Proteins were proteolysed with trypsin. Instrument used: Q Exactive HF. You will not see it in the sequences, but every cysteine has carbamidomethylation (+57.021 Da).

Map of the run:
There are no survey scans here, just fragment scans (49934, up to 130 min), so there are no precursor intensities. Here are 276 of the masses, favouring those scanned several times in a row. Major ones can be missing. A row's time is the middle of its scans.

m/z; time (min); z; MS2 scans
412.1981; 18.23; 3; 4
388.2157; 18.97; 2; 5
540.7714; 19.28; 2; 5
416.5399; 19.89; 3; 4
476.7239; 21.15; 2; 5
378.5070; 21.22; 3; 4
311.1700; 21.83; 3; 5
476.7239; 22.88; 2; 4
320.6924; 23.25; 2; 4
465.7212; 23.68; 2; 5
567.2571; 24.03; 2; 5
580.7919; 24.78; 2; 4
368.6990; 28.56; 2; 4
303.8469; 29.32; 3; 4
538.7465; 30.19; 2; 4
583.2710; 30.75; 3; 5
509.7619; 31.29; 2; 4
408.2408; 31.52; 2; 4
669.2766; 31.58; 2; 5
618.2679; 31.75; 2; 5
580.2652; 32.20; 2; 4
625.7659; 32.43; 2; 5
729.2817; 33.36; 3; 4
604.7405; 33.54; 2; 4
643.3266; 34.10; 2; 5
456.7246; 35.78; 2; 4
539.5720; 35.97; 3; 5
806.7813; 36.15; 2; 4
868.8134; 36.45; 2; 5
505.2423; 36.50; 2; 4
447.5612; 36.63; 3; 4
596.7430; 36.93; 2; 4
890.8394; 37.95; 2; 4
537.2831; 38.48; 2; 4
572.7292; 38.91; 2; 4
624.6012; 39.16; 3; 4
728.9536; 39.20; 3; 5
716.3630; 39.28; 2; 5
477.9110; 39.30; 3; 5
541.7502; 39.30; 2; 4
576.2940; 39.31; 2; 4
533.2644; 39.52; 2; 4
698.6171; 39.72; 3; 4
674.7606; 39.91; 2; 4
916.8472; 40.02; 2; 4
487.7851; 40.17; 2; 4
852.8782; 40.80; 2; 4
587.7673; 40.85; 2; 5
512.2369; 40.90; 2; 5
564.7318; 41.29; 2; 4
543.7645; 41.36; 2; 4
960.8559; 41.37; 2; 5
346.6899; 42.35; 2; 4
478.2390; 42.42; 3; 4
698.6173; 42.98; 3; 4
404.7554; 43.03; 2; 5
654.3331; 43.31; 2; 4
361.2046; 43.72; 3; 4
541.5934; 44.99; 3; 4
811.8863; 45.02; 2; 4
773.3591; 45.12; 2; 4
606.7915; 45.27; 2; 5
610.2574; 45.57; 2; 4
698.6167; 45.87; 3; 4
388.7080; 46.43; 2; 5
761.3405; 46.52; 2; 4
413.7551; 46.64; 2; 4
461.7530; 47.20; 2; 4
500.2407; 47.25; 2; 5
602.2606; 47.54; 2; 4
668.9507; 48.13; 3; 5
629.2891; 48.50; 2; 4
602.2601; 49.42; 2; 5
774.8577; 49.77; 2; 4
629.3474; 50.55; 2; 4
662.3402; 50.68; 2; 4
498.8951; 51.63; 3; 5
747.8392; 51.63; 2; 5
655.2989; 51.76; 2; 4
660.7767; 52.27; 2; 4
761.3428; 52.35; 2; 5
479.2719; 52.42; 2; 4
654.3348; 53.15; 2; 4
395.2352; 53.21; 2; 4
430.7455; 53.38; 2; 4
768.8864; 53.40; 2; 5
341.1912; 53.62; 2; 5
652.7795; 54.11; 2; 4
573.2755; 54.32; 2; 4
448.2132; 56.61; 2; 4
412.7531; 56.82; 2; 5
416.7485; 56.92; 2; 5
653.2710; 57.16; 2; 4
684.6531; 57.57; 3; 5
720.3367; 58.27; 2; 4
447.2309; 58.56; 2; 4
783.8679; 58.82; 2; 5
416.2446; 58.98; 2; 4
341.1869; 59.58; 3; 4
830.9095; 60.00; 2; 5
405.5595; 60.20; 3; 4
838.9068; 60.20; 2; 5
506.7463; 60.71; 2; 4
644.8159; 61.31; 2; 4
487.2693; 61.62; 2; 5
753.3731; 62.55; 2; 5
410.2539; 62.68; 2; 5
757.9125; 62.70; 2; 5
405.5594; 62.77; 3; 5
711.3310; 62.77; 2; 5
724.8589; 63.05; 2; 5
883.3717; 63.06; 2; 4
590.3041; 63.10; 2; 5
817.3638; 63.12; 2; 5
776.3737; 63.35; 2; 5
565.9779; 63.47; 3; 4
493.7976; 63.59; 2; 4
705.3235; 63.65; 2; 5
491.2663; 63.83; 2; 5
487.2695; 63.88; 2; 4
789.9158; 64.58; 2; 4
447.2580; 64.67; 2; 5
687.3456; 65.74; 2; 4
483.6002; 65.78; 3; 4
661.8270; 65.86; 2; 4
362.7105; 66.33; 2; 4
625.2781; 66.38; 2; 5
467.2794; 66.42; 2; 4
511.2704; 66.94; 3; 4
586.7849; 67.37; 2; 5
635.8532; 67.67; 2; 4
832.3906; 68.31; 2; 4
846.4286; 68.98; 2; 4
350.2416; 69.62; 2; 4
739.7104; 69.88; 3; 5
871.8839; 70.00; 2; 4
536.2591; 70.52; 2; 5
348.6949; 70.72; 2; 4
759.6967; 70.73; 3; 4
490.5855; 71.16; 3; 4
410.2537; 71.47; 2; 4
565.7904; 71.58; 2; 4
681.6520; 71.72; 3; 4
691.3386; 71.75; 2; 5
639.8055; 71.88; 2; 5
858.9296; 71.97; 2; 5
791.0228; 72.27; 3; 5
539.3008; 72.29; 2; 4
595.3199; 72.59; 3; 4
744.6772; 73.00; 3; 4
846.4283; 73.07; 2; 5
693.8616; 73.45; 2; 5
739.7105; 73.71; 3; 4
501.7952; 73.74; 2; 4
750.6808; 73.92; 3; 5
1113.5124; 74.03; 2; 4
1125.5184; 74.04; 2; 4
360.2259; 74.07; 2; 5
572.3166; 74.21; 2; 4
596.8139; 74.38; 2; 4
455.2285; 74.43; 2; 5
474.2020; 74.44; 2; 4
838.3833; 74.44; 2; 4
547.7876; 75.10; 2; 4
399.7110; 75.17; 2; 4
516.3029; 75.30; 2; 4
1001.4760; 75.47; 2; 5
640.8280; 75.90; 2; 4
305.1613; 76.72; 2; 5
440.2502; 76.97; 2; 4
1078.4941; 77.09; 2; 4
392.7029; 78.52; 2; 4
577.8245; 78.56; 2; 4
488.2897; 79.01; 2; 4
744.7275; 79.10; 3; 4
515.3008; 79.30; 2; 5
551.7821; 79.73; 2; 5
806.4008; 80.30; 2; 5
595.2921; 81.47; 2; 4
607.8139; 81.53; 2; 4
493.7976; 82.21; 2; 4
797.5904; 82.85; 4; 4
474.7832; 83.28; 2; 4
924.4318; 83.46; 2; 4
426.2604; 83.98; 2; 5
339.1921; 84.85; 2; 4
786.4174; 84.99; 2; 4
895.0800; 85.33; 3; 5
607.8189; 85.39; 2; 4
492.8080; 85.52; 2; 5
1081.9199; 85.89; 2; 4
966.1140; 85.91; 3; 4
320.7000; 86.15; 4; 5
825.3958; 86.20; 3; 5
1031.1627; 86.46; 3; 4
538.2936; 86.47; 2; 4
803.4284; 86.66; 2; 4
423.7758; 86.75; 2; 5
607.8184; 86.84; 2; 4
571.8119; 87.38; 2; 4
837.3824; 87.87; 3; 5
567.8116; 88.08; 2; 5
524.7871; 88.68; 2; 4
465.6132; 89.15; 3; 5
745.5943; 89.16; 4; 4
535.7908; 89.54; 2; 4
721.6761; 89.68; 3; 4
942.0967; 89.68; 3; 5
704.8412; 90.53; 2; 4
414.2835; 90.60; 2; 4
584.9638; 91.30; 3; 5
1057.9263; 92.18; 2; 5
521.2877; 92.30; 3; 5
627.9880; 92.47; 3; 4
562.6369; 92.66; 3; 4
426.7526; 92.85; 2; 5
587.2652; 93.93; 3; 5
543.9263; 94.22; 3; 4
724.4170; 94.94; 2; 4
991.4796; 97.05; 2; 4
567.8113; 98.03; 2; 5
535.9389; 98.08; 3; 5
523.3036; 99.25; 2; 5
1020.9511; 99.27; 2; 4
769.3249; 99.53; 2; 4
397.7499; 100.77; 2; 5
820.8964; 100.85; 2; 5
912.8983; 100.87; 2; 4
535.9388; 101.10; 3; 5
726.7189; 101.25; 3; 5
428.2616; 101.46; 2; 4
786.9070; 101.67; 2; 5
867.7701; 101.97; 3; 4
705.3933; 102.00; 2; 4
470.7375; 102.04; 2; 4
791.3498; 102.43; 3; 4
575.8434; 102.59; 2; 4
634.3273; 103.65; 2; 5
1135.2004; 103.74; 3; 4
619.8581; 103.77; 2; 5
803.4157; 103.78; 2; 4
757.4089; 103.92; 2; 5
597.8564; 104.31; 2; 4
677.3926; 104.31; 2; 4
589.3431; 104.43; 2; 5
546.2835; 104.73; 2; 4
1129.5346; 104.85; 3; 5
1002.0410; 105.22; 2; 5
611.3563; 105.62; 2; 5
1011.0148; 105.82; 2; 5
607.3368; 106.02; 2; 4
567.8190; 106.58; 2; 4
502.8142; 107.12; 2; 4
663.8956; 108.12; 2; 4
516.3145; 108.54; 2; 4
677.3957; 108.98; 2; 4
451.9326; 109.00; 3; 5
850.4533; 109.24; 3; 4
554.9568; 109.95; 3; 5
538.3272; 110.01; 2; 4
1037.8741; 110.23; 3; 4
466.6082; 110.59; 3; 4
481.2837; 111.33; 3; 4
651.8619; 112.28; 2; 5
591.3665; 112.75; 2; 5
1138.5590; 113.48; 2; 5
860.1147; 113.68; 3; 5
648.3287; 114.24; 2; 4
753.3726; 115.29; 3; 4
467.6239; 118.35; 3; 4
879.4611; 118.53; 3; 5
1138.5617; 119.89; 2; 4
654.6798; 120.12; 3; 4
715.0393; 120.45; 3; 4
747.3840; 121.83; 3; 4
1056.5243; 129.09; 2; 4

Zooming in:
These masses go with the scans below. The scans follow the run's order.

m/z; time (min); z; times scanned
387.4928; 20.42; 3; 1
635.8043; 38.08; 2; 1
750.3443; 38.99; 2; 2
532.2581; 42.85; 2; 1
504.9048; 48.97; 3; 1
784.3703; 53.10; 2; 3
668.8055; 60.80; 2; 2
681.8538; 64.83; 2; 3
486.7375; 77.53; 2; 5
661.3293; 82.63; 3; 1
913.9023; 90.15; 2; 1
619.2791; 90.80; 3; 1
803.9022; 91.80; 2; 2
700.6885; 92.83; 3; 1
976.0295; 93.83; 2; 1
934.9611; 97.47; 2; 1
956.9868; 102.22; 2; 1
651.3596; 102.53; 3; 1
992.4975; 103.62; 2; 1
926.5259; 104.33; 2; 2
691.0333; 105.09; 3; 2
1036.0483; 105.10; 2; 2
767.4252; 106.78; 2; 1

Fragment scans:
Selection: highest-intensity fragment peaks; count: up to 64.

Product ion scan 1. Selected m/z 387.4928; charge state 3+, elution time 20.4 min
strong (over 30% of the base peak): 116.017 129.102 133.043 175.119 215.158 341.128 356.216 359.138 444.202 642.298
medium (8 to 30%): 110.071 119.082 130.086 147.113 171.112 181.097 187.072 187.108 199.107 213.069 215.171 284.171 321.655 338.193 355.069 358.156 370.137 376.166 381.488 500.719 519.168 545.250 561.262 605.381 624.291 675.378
Potential peptides: {"CPTCPTCHK": 0.99}
Fragment assignments:
110.071	imm(H)
129.102	y1-H2O
130.086	y1-NH3
133.043	a1
147.113	y1
171.112	internal-PT-CO
181.097	internal-PT-H2O
199.107	internal-PT
284.171	y2
321.655	y5++
341.128	b3-H2O
359.138	b3
381.488	p-H2O+++
444.202	y3
500.719	y8++
519.168	b4
545.250	y4
624.291	y5-H2O
642.298	y5

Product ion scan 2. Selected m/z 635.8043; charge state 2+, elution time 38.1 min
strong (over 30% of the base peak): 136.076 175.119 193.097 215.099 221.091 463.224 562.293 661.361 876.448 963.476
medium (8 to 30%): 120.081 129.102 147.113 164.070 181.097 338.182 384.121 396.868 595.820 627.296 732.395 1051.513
Potential peptides: unassigned

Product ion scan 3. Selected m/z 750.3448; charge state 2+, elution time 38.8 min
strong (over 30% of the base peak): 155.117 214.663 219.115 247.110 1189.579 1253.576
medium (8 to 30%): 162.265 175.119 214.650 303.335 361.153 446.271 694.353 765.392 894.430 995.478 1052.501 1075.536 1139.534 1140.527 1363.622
Potential peptides: {"M(ox)VNSGTEATM(ox)SAIR": 0.99}
Fragment assignments:
175.119	y1
219.115	a2
247.110	b2
361.153	b3
446.271	y4
694.353	y6
765.392	y7
894.430	y8
995.478	y9
1052.501	y10
1075.536	y11-CH4SO
1139.534	y11
1189.579	y12-CH4SO
1253.576	y12

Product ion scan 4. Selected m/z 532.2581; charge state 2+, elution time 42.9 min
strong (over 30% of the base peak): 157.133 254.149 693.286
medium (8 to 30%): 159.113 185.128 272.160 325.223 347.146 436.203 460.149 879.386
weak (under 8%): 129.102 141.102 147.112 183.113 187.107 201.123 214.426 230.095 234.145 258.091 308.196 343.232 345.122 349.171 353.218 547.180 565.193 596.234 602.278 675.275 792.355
Potential peptides: {"ALSVPCSDSK": 0.99}
Fragment assignments:
129.102	y1-H2O
147.112	y1
157.133	a2
159.113	internal-SV-CO
183.113	internal-LS-H2O
185.128	b2
187.107	internal-SV
201.123	internal-LS
230.095	internal-PC-CO
234.145	y2
254.149	b3-H2O
258.091	internal-PC
272.160	b3
345.122	internal-PCS
347.146	y6++
349.171	y3
353.218	b4-H2O
436.203	y4
460.149	internal-PCSD
547.180	internal-PCSDS
596.234	y5
675.275	y6-H2O
693.286	y6
792.355	y7
879.386	y8

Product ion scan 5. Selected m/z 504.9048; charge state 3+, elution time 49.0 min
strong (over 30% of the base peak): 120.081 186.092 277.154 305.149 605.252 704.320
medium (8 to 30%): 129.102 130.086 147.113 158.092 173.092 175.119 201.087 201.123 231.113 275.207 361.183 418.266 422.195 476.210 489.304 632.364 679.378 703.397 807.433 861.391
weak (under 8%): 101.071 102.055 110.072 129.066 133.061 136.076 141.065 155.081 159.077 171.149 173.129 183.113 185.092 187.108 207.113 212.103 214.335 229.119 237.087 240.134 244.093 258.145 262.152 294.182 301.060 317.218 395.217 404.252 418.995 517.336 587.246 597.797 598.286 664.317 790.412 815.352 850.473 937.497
Potential peptides: {"NADQM(ox)SFADIEKK": 0.99}
Fragment assignments:
101.071	imm(Q)
102.055	imm(E)
120.081	imm(F)
129.102	y1-H2O
130.086	y1-NH3
147.113	y1
158.092	a2
275.207	y2
404.252	y3
517.336	y4
597.797	y10-H2O++
598.286	y10-NH3++
632.364	y5
664.317	y11++
703.397	y6
850.473	y7
937.497	y8

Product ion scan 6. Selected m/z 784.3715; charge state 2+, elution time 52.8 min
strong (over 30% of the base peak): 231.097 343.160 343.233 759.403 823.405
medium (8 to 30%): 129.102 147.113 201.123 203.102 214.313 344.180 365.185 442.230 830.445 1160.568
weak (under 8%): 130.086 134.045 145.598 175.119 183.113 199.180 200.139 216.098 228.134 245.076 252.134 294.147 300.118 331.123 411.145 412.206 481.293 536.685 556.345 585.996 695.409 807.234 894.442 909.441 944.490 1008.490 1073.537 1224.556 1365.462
Potential peptides: {"TELSENAPTM(ox)IAM(ox)K": 0.99}
Fragment assignments:
129.102	y1-H2O
130.086	y1-NH3
147.113	y1
203.102	a2
231.097	b2
294.147	y2
331.123	internal-SEN
344.180	b3
365.185	y3
412.206	y7++
759.403	y7-CH4SO
823.405	y7
830.445	y8-CH4SO
894.442	y8
944.490	y9-CH4SO
1008.490	y9
1160.568	y11-CH4SO
1224.556	y11

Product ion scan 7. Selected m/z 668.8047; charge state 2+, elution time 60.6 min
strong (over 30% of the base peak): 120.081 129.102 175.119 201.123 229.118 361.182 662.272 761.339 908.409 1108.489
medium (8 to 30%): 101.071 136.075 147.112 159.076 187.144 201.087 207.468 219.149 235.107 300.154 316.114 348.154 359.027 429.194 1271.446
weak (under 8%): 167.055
Potential peptides: {"LDAEFVGEDGER": 0.99}
Fragment assignments:
120.081	imm(F)
175.119	y1
201.087	internal-AE
201.123	a2
229.118	b2
300.154	b3
316.114	internal-DAE
348.154	internal-AEF
361.182	y3
429.194	b4
662.272	y6
761.339	y7
908.409	y8
1108.489	y10

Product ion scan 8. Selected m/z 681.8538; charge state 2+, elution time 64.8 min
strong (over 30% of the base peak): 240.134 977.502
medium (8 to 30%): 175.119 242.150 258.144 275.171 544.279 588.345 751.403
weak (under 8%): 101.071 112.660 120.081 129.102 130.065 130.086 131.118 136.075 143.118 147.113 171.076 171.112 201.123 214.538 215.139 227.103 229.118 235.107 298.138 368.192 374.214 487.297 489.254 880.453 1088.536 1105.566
Potential peptides: {"GSLQPEYTLAQR": 0.99}
Fragment assignments:
101.071	imm(Q)
136.075	imm(Y)
175.119	y1
201.123	internal-SL
215.139	internal-TL
227.103	internal-PE
240.134	b3-H2O
242.150	internal-LQ
258.144	b3
368.192	b4-H2O
374.214	y3
487.297	y4
489.254	y8++
544.279	y9-H2O++
588.345	y5
751.403	y6
880.453	y7
977.502	y8
1088.536	y9-NH3
1105.566	y9

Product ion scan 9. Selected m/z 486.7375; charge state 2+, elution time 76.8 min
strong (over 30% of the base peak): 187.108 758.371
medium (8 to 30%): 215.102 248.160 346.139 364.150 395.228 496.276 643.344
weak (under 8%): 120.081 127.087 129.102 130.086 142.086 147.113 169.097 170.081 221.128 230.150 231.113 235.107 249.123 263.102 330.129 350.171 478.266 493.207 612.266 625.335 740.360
Potential peptides: {"DVDFTFTK": 0.99}
Fragment assignments:
120.081	imm(F)
129.102	y1-H2O
130.086	y1-NH3
147.113	y1
187.108	a2
215.102	b2
221.128	internal-FT-CO
230.150	y2-H2O
231.113	internal-FT-H2O
235.107	internal-DF-CO
248.160	y2
249.123	internal-FT
263.102	internal-DF
330.129	b3
346.139	internal-DFT-H2O
350.171	internal-TFT
364.150	internal-DFT
395.228	y3
478.266	y4-H2O
496.276	y4
625.335	y5-H2O
643.344	y5
740.360	y6-H2O
758.371	y6

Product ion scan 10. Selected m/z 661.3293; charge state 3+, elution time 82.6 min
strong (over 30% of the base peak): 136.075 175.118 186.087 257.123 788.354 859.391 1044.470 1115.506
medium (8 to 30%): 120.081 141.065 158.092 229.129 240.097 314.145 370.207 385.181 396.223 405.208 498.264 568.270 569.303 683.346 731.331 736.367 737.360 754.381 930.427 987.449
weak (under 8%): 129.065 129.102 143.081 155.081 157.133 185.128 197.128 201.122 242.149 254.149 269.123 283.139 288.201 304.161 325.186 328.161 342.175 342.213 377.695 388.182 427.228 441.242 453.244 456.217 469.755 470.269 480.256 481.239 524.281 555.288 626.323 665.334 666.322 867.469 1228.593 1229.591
Potential peptides: {"NAAIGAAGGALAGGAAGYYTER": 0.99}
Fragment assignments:
129.065	internal-GA
136.075	imm(Y)
143.081	internal-AA
157.133	internal-AI-CO
158.092	a2
175.118	y1
185.128	internal-AI
186.087	b2
229.129	a3
240.097	b3-NH3
242.149	internal-AIG
257.123	b3
304.161	y2
342.213	a4
370.207	b4
388.182	y3-NH3
405.208	y3
427.228	b5
470.269	a6
480.256	b6-H2O
481.239	b6-NH3
498.264	b6
568.270	y4
569.303	b7
626.323	b8
665.334	b9-H2O
666.322	b9-NH3
683.346	b9
731.331	y5
736.367	b10-H2O
737.360	b10-NH3
754.381	b10
788.354	y6
859.391	y7
867.469	b11
930.427	y8
987.449	y9
1044.470	y10
1115.506	y11
1228.593	y12
1229.591	y12 M+1

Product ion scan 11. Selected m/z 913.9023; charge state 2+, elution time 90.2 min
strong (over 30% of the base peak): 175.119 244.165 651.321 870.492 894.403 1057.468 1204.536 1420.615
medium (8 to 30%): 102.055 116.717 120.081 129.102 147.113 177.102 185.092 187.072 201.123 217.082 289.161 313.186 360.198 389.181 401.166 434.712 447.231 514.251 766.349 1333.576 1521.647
Potential peptides: {"GFTTSEFYQDGFSANR": 0.99}
Fragment assignments:
102.055	imm(E)
120.081	imm(F)
175.119	y1
177.102	a2
217.082	internal-SE
289.161	y2
360.198	y3
389.181	b4-H2O
447.231	y4
651.321	y6
766.349	y7
894.403	y8
1057.468	y9
1204.536	y10
1333.576	y11
1420.615	y12
1521.647	y13

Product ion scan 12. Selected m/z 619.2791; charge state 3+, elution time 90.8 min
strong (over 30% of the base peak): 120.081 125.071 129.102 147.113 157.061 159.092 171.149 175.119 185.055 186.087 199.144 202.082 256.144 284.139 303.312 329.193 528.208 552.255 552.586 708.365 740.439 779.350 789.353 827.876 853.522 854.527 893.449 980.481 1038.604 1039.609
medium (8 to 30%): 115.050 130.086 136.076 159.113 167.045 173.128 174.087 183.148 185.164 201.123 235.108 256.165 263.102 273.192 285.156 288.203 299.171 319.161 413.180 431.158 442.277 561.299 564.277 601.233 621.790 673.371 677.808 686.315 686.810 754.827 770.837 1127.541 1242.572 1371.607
Potential peptides: {"SNPWEDFSGQFNKGDK": 0.99}
Fragment assignments:
120.081	imm(F)
129.102	y1-H2O
130.086	y1-NH3
147.113	y1
159.092	imm(W)
174.087	a2
185.055	b2-NH3
202.082	b2
319.161	y3
413.180	internal-PWE
431.158	internal-WED
528.208	internal-PWED
552.255	y14+++
552.586	y14+++ M+1
561.299	y5
564.277	y10++
621.790	y11++
686.315	y12++
686.810	y12++ M+1
708.365	y6
770.837	y13-NH3++
779.350	y13++
827.876	y14++
893.449	y8
980.481	y9
1127.541	y10
1242.572	y11
1371.607	y12
Apparently also in the isolation window: VVGQLGQILGPR/2 at m/z 618.87, with y1 175.119, b2 199.144, b3 256.165, y3 329.193, y4 442.277, y7 740.439, y8 853.522, y10 1038.604

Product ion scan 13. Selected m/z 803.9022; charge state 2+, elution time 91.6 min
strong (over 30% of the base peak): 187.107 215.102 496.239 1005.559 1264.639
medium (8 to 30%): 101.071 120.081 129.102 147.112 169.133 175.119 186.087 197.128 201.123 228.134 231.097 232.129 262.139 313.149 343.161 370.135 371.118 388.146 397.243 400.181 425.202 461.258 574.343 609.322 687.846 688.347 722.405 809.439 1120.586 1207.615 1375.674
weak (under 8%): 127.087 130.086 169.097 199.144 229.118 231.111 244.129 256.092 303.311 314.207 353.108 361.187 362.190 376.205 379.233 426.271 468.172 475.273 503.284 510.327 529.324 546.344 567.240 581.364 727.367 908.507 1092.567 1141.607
Potential peptides: {"DVQGSDPVSLIAYDK": 0.99}
Fragment assignments:
101.071	imm(Q)
129.102	y1-H2O
130.086	y1-NH3
147.112	y1
169.133	internal-PV-CO
186.087	internal-QG
187.107	a2
197.128	internal-PV
201.123	internal-SL
215.102	b2
228.134	internal-VQ
244.129	y2-H2O
262.139	y2
314.207	internal-SLI
343.161	b3
388.146	internal-QGSD
397.243	internal-PVSL
400.181	b4
425.202	y3
496.239	y4
503.284	y9++
510.327	internal-PVSLI
581.364	internal-PVSLIA
609.322	y5
687.846	y13-H2O++
688.347	y13-H2O++ M+1
722.405	y6
809.439	y7
908.507	y8
1005.559	y9
1120.586	y10
1207.615	y11
1264.639	y12
1375.674	y13-NH3

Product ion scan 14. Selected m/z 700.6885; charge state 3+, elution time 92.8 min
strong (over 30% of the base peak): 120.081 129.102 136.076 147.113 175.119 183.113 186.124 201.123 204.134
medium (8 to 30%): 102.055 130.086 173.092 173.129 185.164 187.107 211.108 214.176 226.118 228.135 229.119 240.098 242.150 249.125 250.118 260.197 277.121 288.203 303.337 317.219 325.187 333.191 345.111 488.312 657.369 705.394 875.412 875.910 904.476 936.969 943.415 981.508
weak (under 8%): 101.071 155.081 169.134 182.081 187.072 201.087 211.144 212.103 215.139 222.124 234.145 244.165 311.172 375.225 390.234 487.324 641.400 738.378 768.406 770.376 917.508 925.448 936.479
Potential peptides: {"EVFGKPQVSM(ox)FEM(ox)AGLIGK": 0.90}
Fragment assignments:
101.071	imm(Q)
102.055	a1
120.081	imm(F)
129.102	y1-H2O
130.086	y1-NH3
147.113	y1
186.124	y2-H2O
187.107	y2-NH3
201.123	a2
204.134	y2
211.108	b2-H2O
229.119	b2
242.150	internal-AGL
244.165	y5++
317.219	y3
325.187	internal-PQV
333.191	internal-FGK
487.324	y5
641.400	y7-CH4SO
705.394	y7
738.378	y14-CH4SO++
768.406	b7-H2O
770.376	y14++
904.476	y17-CH4SO++
917.508	y9-CH4SO
936.479	y17++
981.508	y9

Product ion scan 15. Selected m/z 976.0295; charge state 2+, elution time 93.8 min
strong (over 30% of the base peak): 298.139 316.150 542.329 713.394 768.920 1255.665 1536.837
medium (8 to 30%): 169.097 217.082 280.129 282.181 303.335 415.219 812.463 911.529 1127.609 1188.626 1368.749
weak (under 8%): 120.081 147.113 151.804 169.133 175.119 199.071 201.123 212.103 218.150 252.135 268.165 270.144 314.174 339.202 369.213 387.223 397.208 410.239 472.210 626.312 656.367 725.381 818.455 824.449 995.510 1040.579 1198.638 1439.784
Potential peptides: {"ESVVPALGASEVVGNPNIAK": 0.99}
Fragment assignments:
147.113	y1
169.097	internal-PA
199.071	b2-H2O
201.123	y2-NH3
212.103	internal-NP
217.082	b2
218.150	y2
268.165	internal-VPA
282.181	internal-PAL
298.139	b3-H2O
316.150	b3
339.202	internal-PALG
387.223	a4
397.208	b4-H2O
410.239	internal-PALGA
415.219	b4
542.329	y5
656.367	y6
713.394	y7
768.920	y16++
812.463	y8
818.455	y17++
824.449	b9
911.529	y9
1040.579	y10
1127.609	y11
1198.638	y12
1255.665	y13
1368.749	y14
1439.784	y15
1536.837	y16

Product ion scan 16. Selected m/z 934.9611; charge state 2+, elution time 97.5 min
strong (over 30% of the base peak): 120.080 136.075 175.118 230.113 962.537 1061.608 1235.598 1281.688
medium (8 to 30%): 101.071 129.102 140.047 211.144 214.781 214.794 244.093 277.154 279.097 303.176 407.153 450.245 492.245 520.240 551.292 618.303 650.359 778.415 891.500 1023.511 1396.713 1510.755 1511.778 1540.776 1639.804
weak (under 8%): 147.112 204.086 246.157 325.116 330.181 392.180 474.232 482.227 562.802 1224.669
Potential peptides: {"TQENDGYVALQVTFGAR": 0.99}
Fragment assignments:
101.071	imm(Q)
120.080	imm(F)
136.075	imm(Y)
175.118	y1
230.113	b2
244.093	internal-EN
246.157	y2
303.176	y3
450.245	y4
551.292	y5
650.359	y6
778.415	y7
891.500	y8
962.537	y9
1061.608	y10
1224.669	y11
1281.688	y12
1396.713	y13
1510.755	y14
1639.804	y15

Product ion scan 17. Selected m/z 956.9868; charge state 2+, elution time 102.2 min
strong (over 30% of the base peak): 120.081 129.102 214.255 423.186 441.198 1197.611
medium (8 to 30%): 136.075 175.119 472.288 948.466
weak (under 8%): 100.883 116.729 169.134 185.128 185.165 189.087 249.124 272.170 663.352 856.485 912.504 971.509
Potential peptides: {"(pyro)-QLDTFKPEDLGVDVTPR": 0.99}
Fragment assignments:
120.081	imm(F)
175.119	y1
249.124	internal-TF
272.170	y2
423.186	b4-H2O
441.198	b4
472.288	y4
663.352	y12++
856.485	y8
948.466	p-NH3++
971.509	y9
1197.611	y11

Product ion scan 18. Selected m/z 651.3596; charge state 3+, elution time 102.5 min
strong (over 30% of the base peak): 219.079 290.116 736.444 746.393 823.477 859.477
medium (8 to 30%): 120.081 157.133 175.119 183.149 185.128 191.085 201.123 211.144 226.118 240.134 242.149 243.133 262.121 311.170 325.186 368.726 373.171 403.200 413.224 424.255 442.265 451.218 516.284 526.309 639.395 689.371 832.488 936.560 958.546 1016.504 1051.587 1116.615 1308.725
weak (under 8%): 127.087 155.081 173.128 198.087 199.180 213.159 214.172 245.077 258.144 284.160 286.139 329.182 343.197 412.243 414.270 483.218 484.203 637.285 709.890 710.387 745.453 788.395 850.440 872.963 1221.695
Potential peptides: {"M(ox)AALIQSGLDLSPIITHR": 0.99}
Fragment assignments:
155.081	b2-CH4SO
157.133	internal-AL-CO
173.128	internal-LS-CO
175.119	y1
183.149	internal-PI-CO
185.128	internal-AL
191.085	a2
201.123	internal-LS
211.144	internal-PI
219.079	b2
226.118	b3-CH4SO
240.134	internal-SGL-H2O
242.149	internal-IQ
258.144	internal-SGL
262.121	a3
286.139	internal-GLD
290.116	b3
311.170	internal-IQS-H2O
329.182	internal-IQS
368.726	y6++
373.171	internal-SGLD
403.200	b4
412.243	y7++
413.224	y3
442.265	internal-LIQS
516.284	b5
526.309	y4
639.395	y5
709.890	y13-H2O++
710.387	y13-NH3++
736.444	y6
788.395	b8
823.477	y7
936.560	y8
1016.504	b10
1051.587	y9
1221.695	y11
1308.725	y12

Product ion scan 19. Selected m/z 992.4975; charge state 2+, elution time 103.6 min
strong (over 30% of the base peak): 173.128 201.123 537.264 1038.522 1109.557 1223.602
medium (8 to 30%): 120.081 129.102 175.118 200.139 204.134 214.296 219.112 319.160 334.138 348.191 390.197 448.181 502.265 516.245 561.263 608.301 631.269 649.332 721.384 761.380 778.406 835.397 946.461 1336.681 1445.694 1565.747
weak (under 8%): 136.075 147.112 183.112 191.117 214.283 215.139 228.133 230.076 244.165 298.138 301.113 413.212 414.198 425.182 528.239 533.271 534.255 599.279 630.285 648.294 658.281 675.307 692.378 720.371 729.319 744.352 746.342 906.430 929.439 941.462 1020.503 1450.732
Potential peptides: {"TVFADNLNAPYGLAFAN(deam)GK": 0.99}
Fragment assignments:
120.081	imm(F)
129.102	y1-H2O
136.075	imm(Y)
147.112	y1
173.128	a2
183.112	b2-H2O
191.117	internal-FA-CO
200.139	internal-NL-CO
201.123	b2
204.134	y2
219.112	internal-FA
228.133	internal-NL
230.076	internal-DN
301.113	internal-ADN
319.160	y3
334.138	internal-FAD
348.191	b3
390.197	y4
413.212	internal-NLNA
414.198	internal-ADNL
448.181	internal-FADN
502.265	internal-PYGLA
516.245	b5-H2O
534.255	b5
537.264	y5
608.301	y6
630.285	b6-H2O
631.269	b6-NH3
648.294	b6
649.332	internal-PYGLAF
721.384	y7
744.352	b7-NH3
761.380	b7
778.406	y8
929.439	b9-NH3
941.462	y9
946.461	b9
1038.522	y10
1109.557	y11
1223.602	y12
1336.681	y13
1450.732	y14
1565.747	y15

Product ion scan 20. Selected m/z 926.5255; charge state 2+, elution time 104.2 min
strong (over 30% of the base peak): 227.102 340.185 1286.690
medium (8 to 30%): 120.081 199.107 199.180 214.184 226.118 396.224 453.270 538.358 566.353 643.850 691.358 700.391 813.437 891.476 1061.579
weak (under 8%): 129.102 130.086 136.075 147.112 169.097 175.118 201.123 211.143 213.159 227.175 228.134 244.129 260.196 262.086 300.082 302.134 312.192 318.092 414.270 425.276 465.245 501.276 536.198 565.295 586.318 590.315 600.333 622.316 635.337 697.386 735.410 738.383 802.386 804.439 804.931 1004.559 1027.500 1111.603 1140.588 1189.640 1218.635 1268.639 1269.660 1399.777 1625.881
Potential peptides: not identified

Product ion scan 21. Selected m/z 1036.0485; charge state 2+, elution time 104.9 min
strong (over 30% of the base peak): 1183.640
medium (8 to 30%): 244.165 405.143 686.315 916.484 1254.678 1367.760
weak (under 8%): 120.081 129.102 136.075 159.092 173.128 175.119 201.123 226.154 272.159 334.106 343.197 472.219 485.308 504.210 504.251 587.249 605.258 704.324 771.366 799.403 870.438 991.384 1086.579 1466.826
Potential peptides: {"TVAAM(ox)DVLAPGIGEIIGGSQR": 0.99}
Fragment assignments:
173.128	a2
175.119	y1
201.123	b2
244.165	a3
272.159	b3
334.106	internal-AM(ox)D
343.197	b4
405.143	internal-AAM(ox)D
472.219	b5-H2O
504.251	y5
587.249	b6-H2O
605.258	b6
686.315	b7-H2O
704.324	b7
799.403	b8-H2O
870.438	b9-H2O
916.484	y9
1086.579	y11
1183.640	y12
1254.678	y13
1367.760	y14
1466.826	y15

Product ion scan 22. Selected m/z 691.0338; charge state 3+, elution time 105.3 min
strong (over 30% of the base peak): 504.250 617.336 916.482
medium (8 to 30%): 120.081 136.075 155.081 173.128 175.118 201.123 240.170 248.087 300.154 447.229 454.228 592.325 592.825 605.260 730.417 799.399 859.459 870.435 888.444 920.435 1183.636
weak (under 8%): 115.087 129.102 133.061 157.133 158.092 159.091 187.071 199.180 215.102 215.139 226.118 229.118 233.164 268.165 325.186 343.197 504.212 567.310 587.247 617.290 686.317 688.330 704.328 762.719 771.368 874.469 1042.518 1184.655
The same neutral mass as scan 21, in a different charge state and at about the same time. Recurring here: that scan's b2, b4, b6, b7, y1, y5, y9 and y12.
Potential peptides: {"TVAAM(ox)DVLAPGIGEIIGGSQR": 0.99}
Fragment assignments:
155.081	internal-PG
158.092	y1-NH3
173.128	a2
175.118	y1
187.071	internal-GE
201.123	b2
215.102	internal-DV
226.118	internal-APG
268.165	internal-PGI
300.154	internal-IGE
325.186	b4-H2O
343.197	b4
447.229	y4
454.228	internal-PGIGE
504.250	y5
567.310	internal-PGIGEI
587.247	b6-H2O
592.325	y12++
592.825	y12++ M+1
605.260	b6
617.336	y6
686.317	b7-H2O
704.328	b7
730.417	y7
799.399	b8-H2O
859.459	y8
870.435	b9-H2O
888.444	b9
916.482	y9
1042.518	b11
1183.636	y12

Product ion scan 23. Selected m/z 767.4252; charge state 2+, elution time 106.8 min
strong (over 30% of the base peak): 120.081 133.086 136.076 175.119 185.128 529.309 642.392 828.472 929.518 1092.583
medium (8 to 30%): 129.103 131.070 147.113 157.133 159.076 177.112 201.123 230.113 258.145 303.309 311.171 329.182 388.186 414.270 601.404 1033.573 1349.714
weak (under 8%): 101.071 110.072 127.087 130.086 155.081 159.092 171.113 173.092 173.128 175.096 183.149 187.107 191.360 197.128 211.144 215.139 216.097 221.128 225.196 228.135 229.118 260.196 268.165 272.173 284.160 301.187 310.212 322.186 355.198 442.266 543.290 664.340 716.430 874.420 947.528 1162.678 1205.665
Potential peptides: {"LASGLYTWLPTGVR": 0.99}
Fragment assignments:
136.076	imm(Y)
157.133	a2
159.076	internal-AS
159.092	imm(W)
171.113	internal-GL
175.119	y1
183.149	internal-LP-CO
185.128	b2
211.144	internal-LP
216.097	internal-ASG
258.145	internal-SGL
301.187	a4
311.171	b4-H2O
329.182	b4
355.198	internal-PTGV
414.270	a5
442.266	b5
529.309	y5
642.392	y6
828.472	y7
929.518	y8
1092.583	y9
1205.665	y10
1349.714	y12

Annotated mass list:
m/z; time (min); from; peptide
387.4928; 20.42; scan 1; CPTCPTCHK
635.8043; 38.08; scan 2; not assigned
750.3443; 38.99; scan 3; M(ox)VNSGTEATM(ox)SAIR
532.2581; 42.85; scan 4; ALSVPCSDSK
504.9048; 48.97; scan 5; NADQM(ox)SFADIEKK
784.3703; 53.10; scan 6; TELSENAPTM(ox)IAM(ox)K
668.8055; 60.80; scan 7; LDAEFVGEDGER
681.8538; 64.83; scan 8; GSLQPEYTLAQR
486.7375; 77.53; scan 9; DVDFTFTK
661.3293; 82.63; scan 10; NAAIGAAGGALAGGAAGYYTER
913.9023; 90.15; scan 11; GFTTSEFYQDGFSANR
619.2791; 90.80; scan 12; SNPWEDFSGQFNKGDK
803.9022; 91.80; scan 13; DVQGSDPVSLIAYDK
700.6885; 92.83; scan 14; EVFGKPQVSM(ox)FEM(ox)AGLIGK
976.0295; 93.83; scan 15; ESVVPALGASEVVGNPNIAK
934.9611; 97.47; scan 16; TQENDGYVALQVTFGAR
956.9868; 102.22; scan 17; (pyro)-QLDTFKPEDLGVDVTPR
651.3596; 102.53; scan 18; M(ox)AALIQSGLDLSPIITHR
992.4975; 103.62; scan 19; TVFADNLNAPYGLAFAN(deam)GK
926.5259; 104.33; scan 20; not assigned
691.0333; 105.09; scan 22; TVAAM(ox)DVLAPGIGEIIGGSQR
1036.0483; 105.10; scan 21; TVAAM(ox)DVLAPGIGEIIGGSQR
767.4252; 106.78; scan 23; LASGLYTWLPTGVR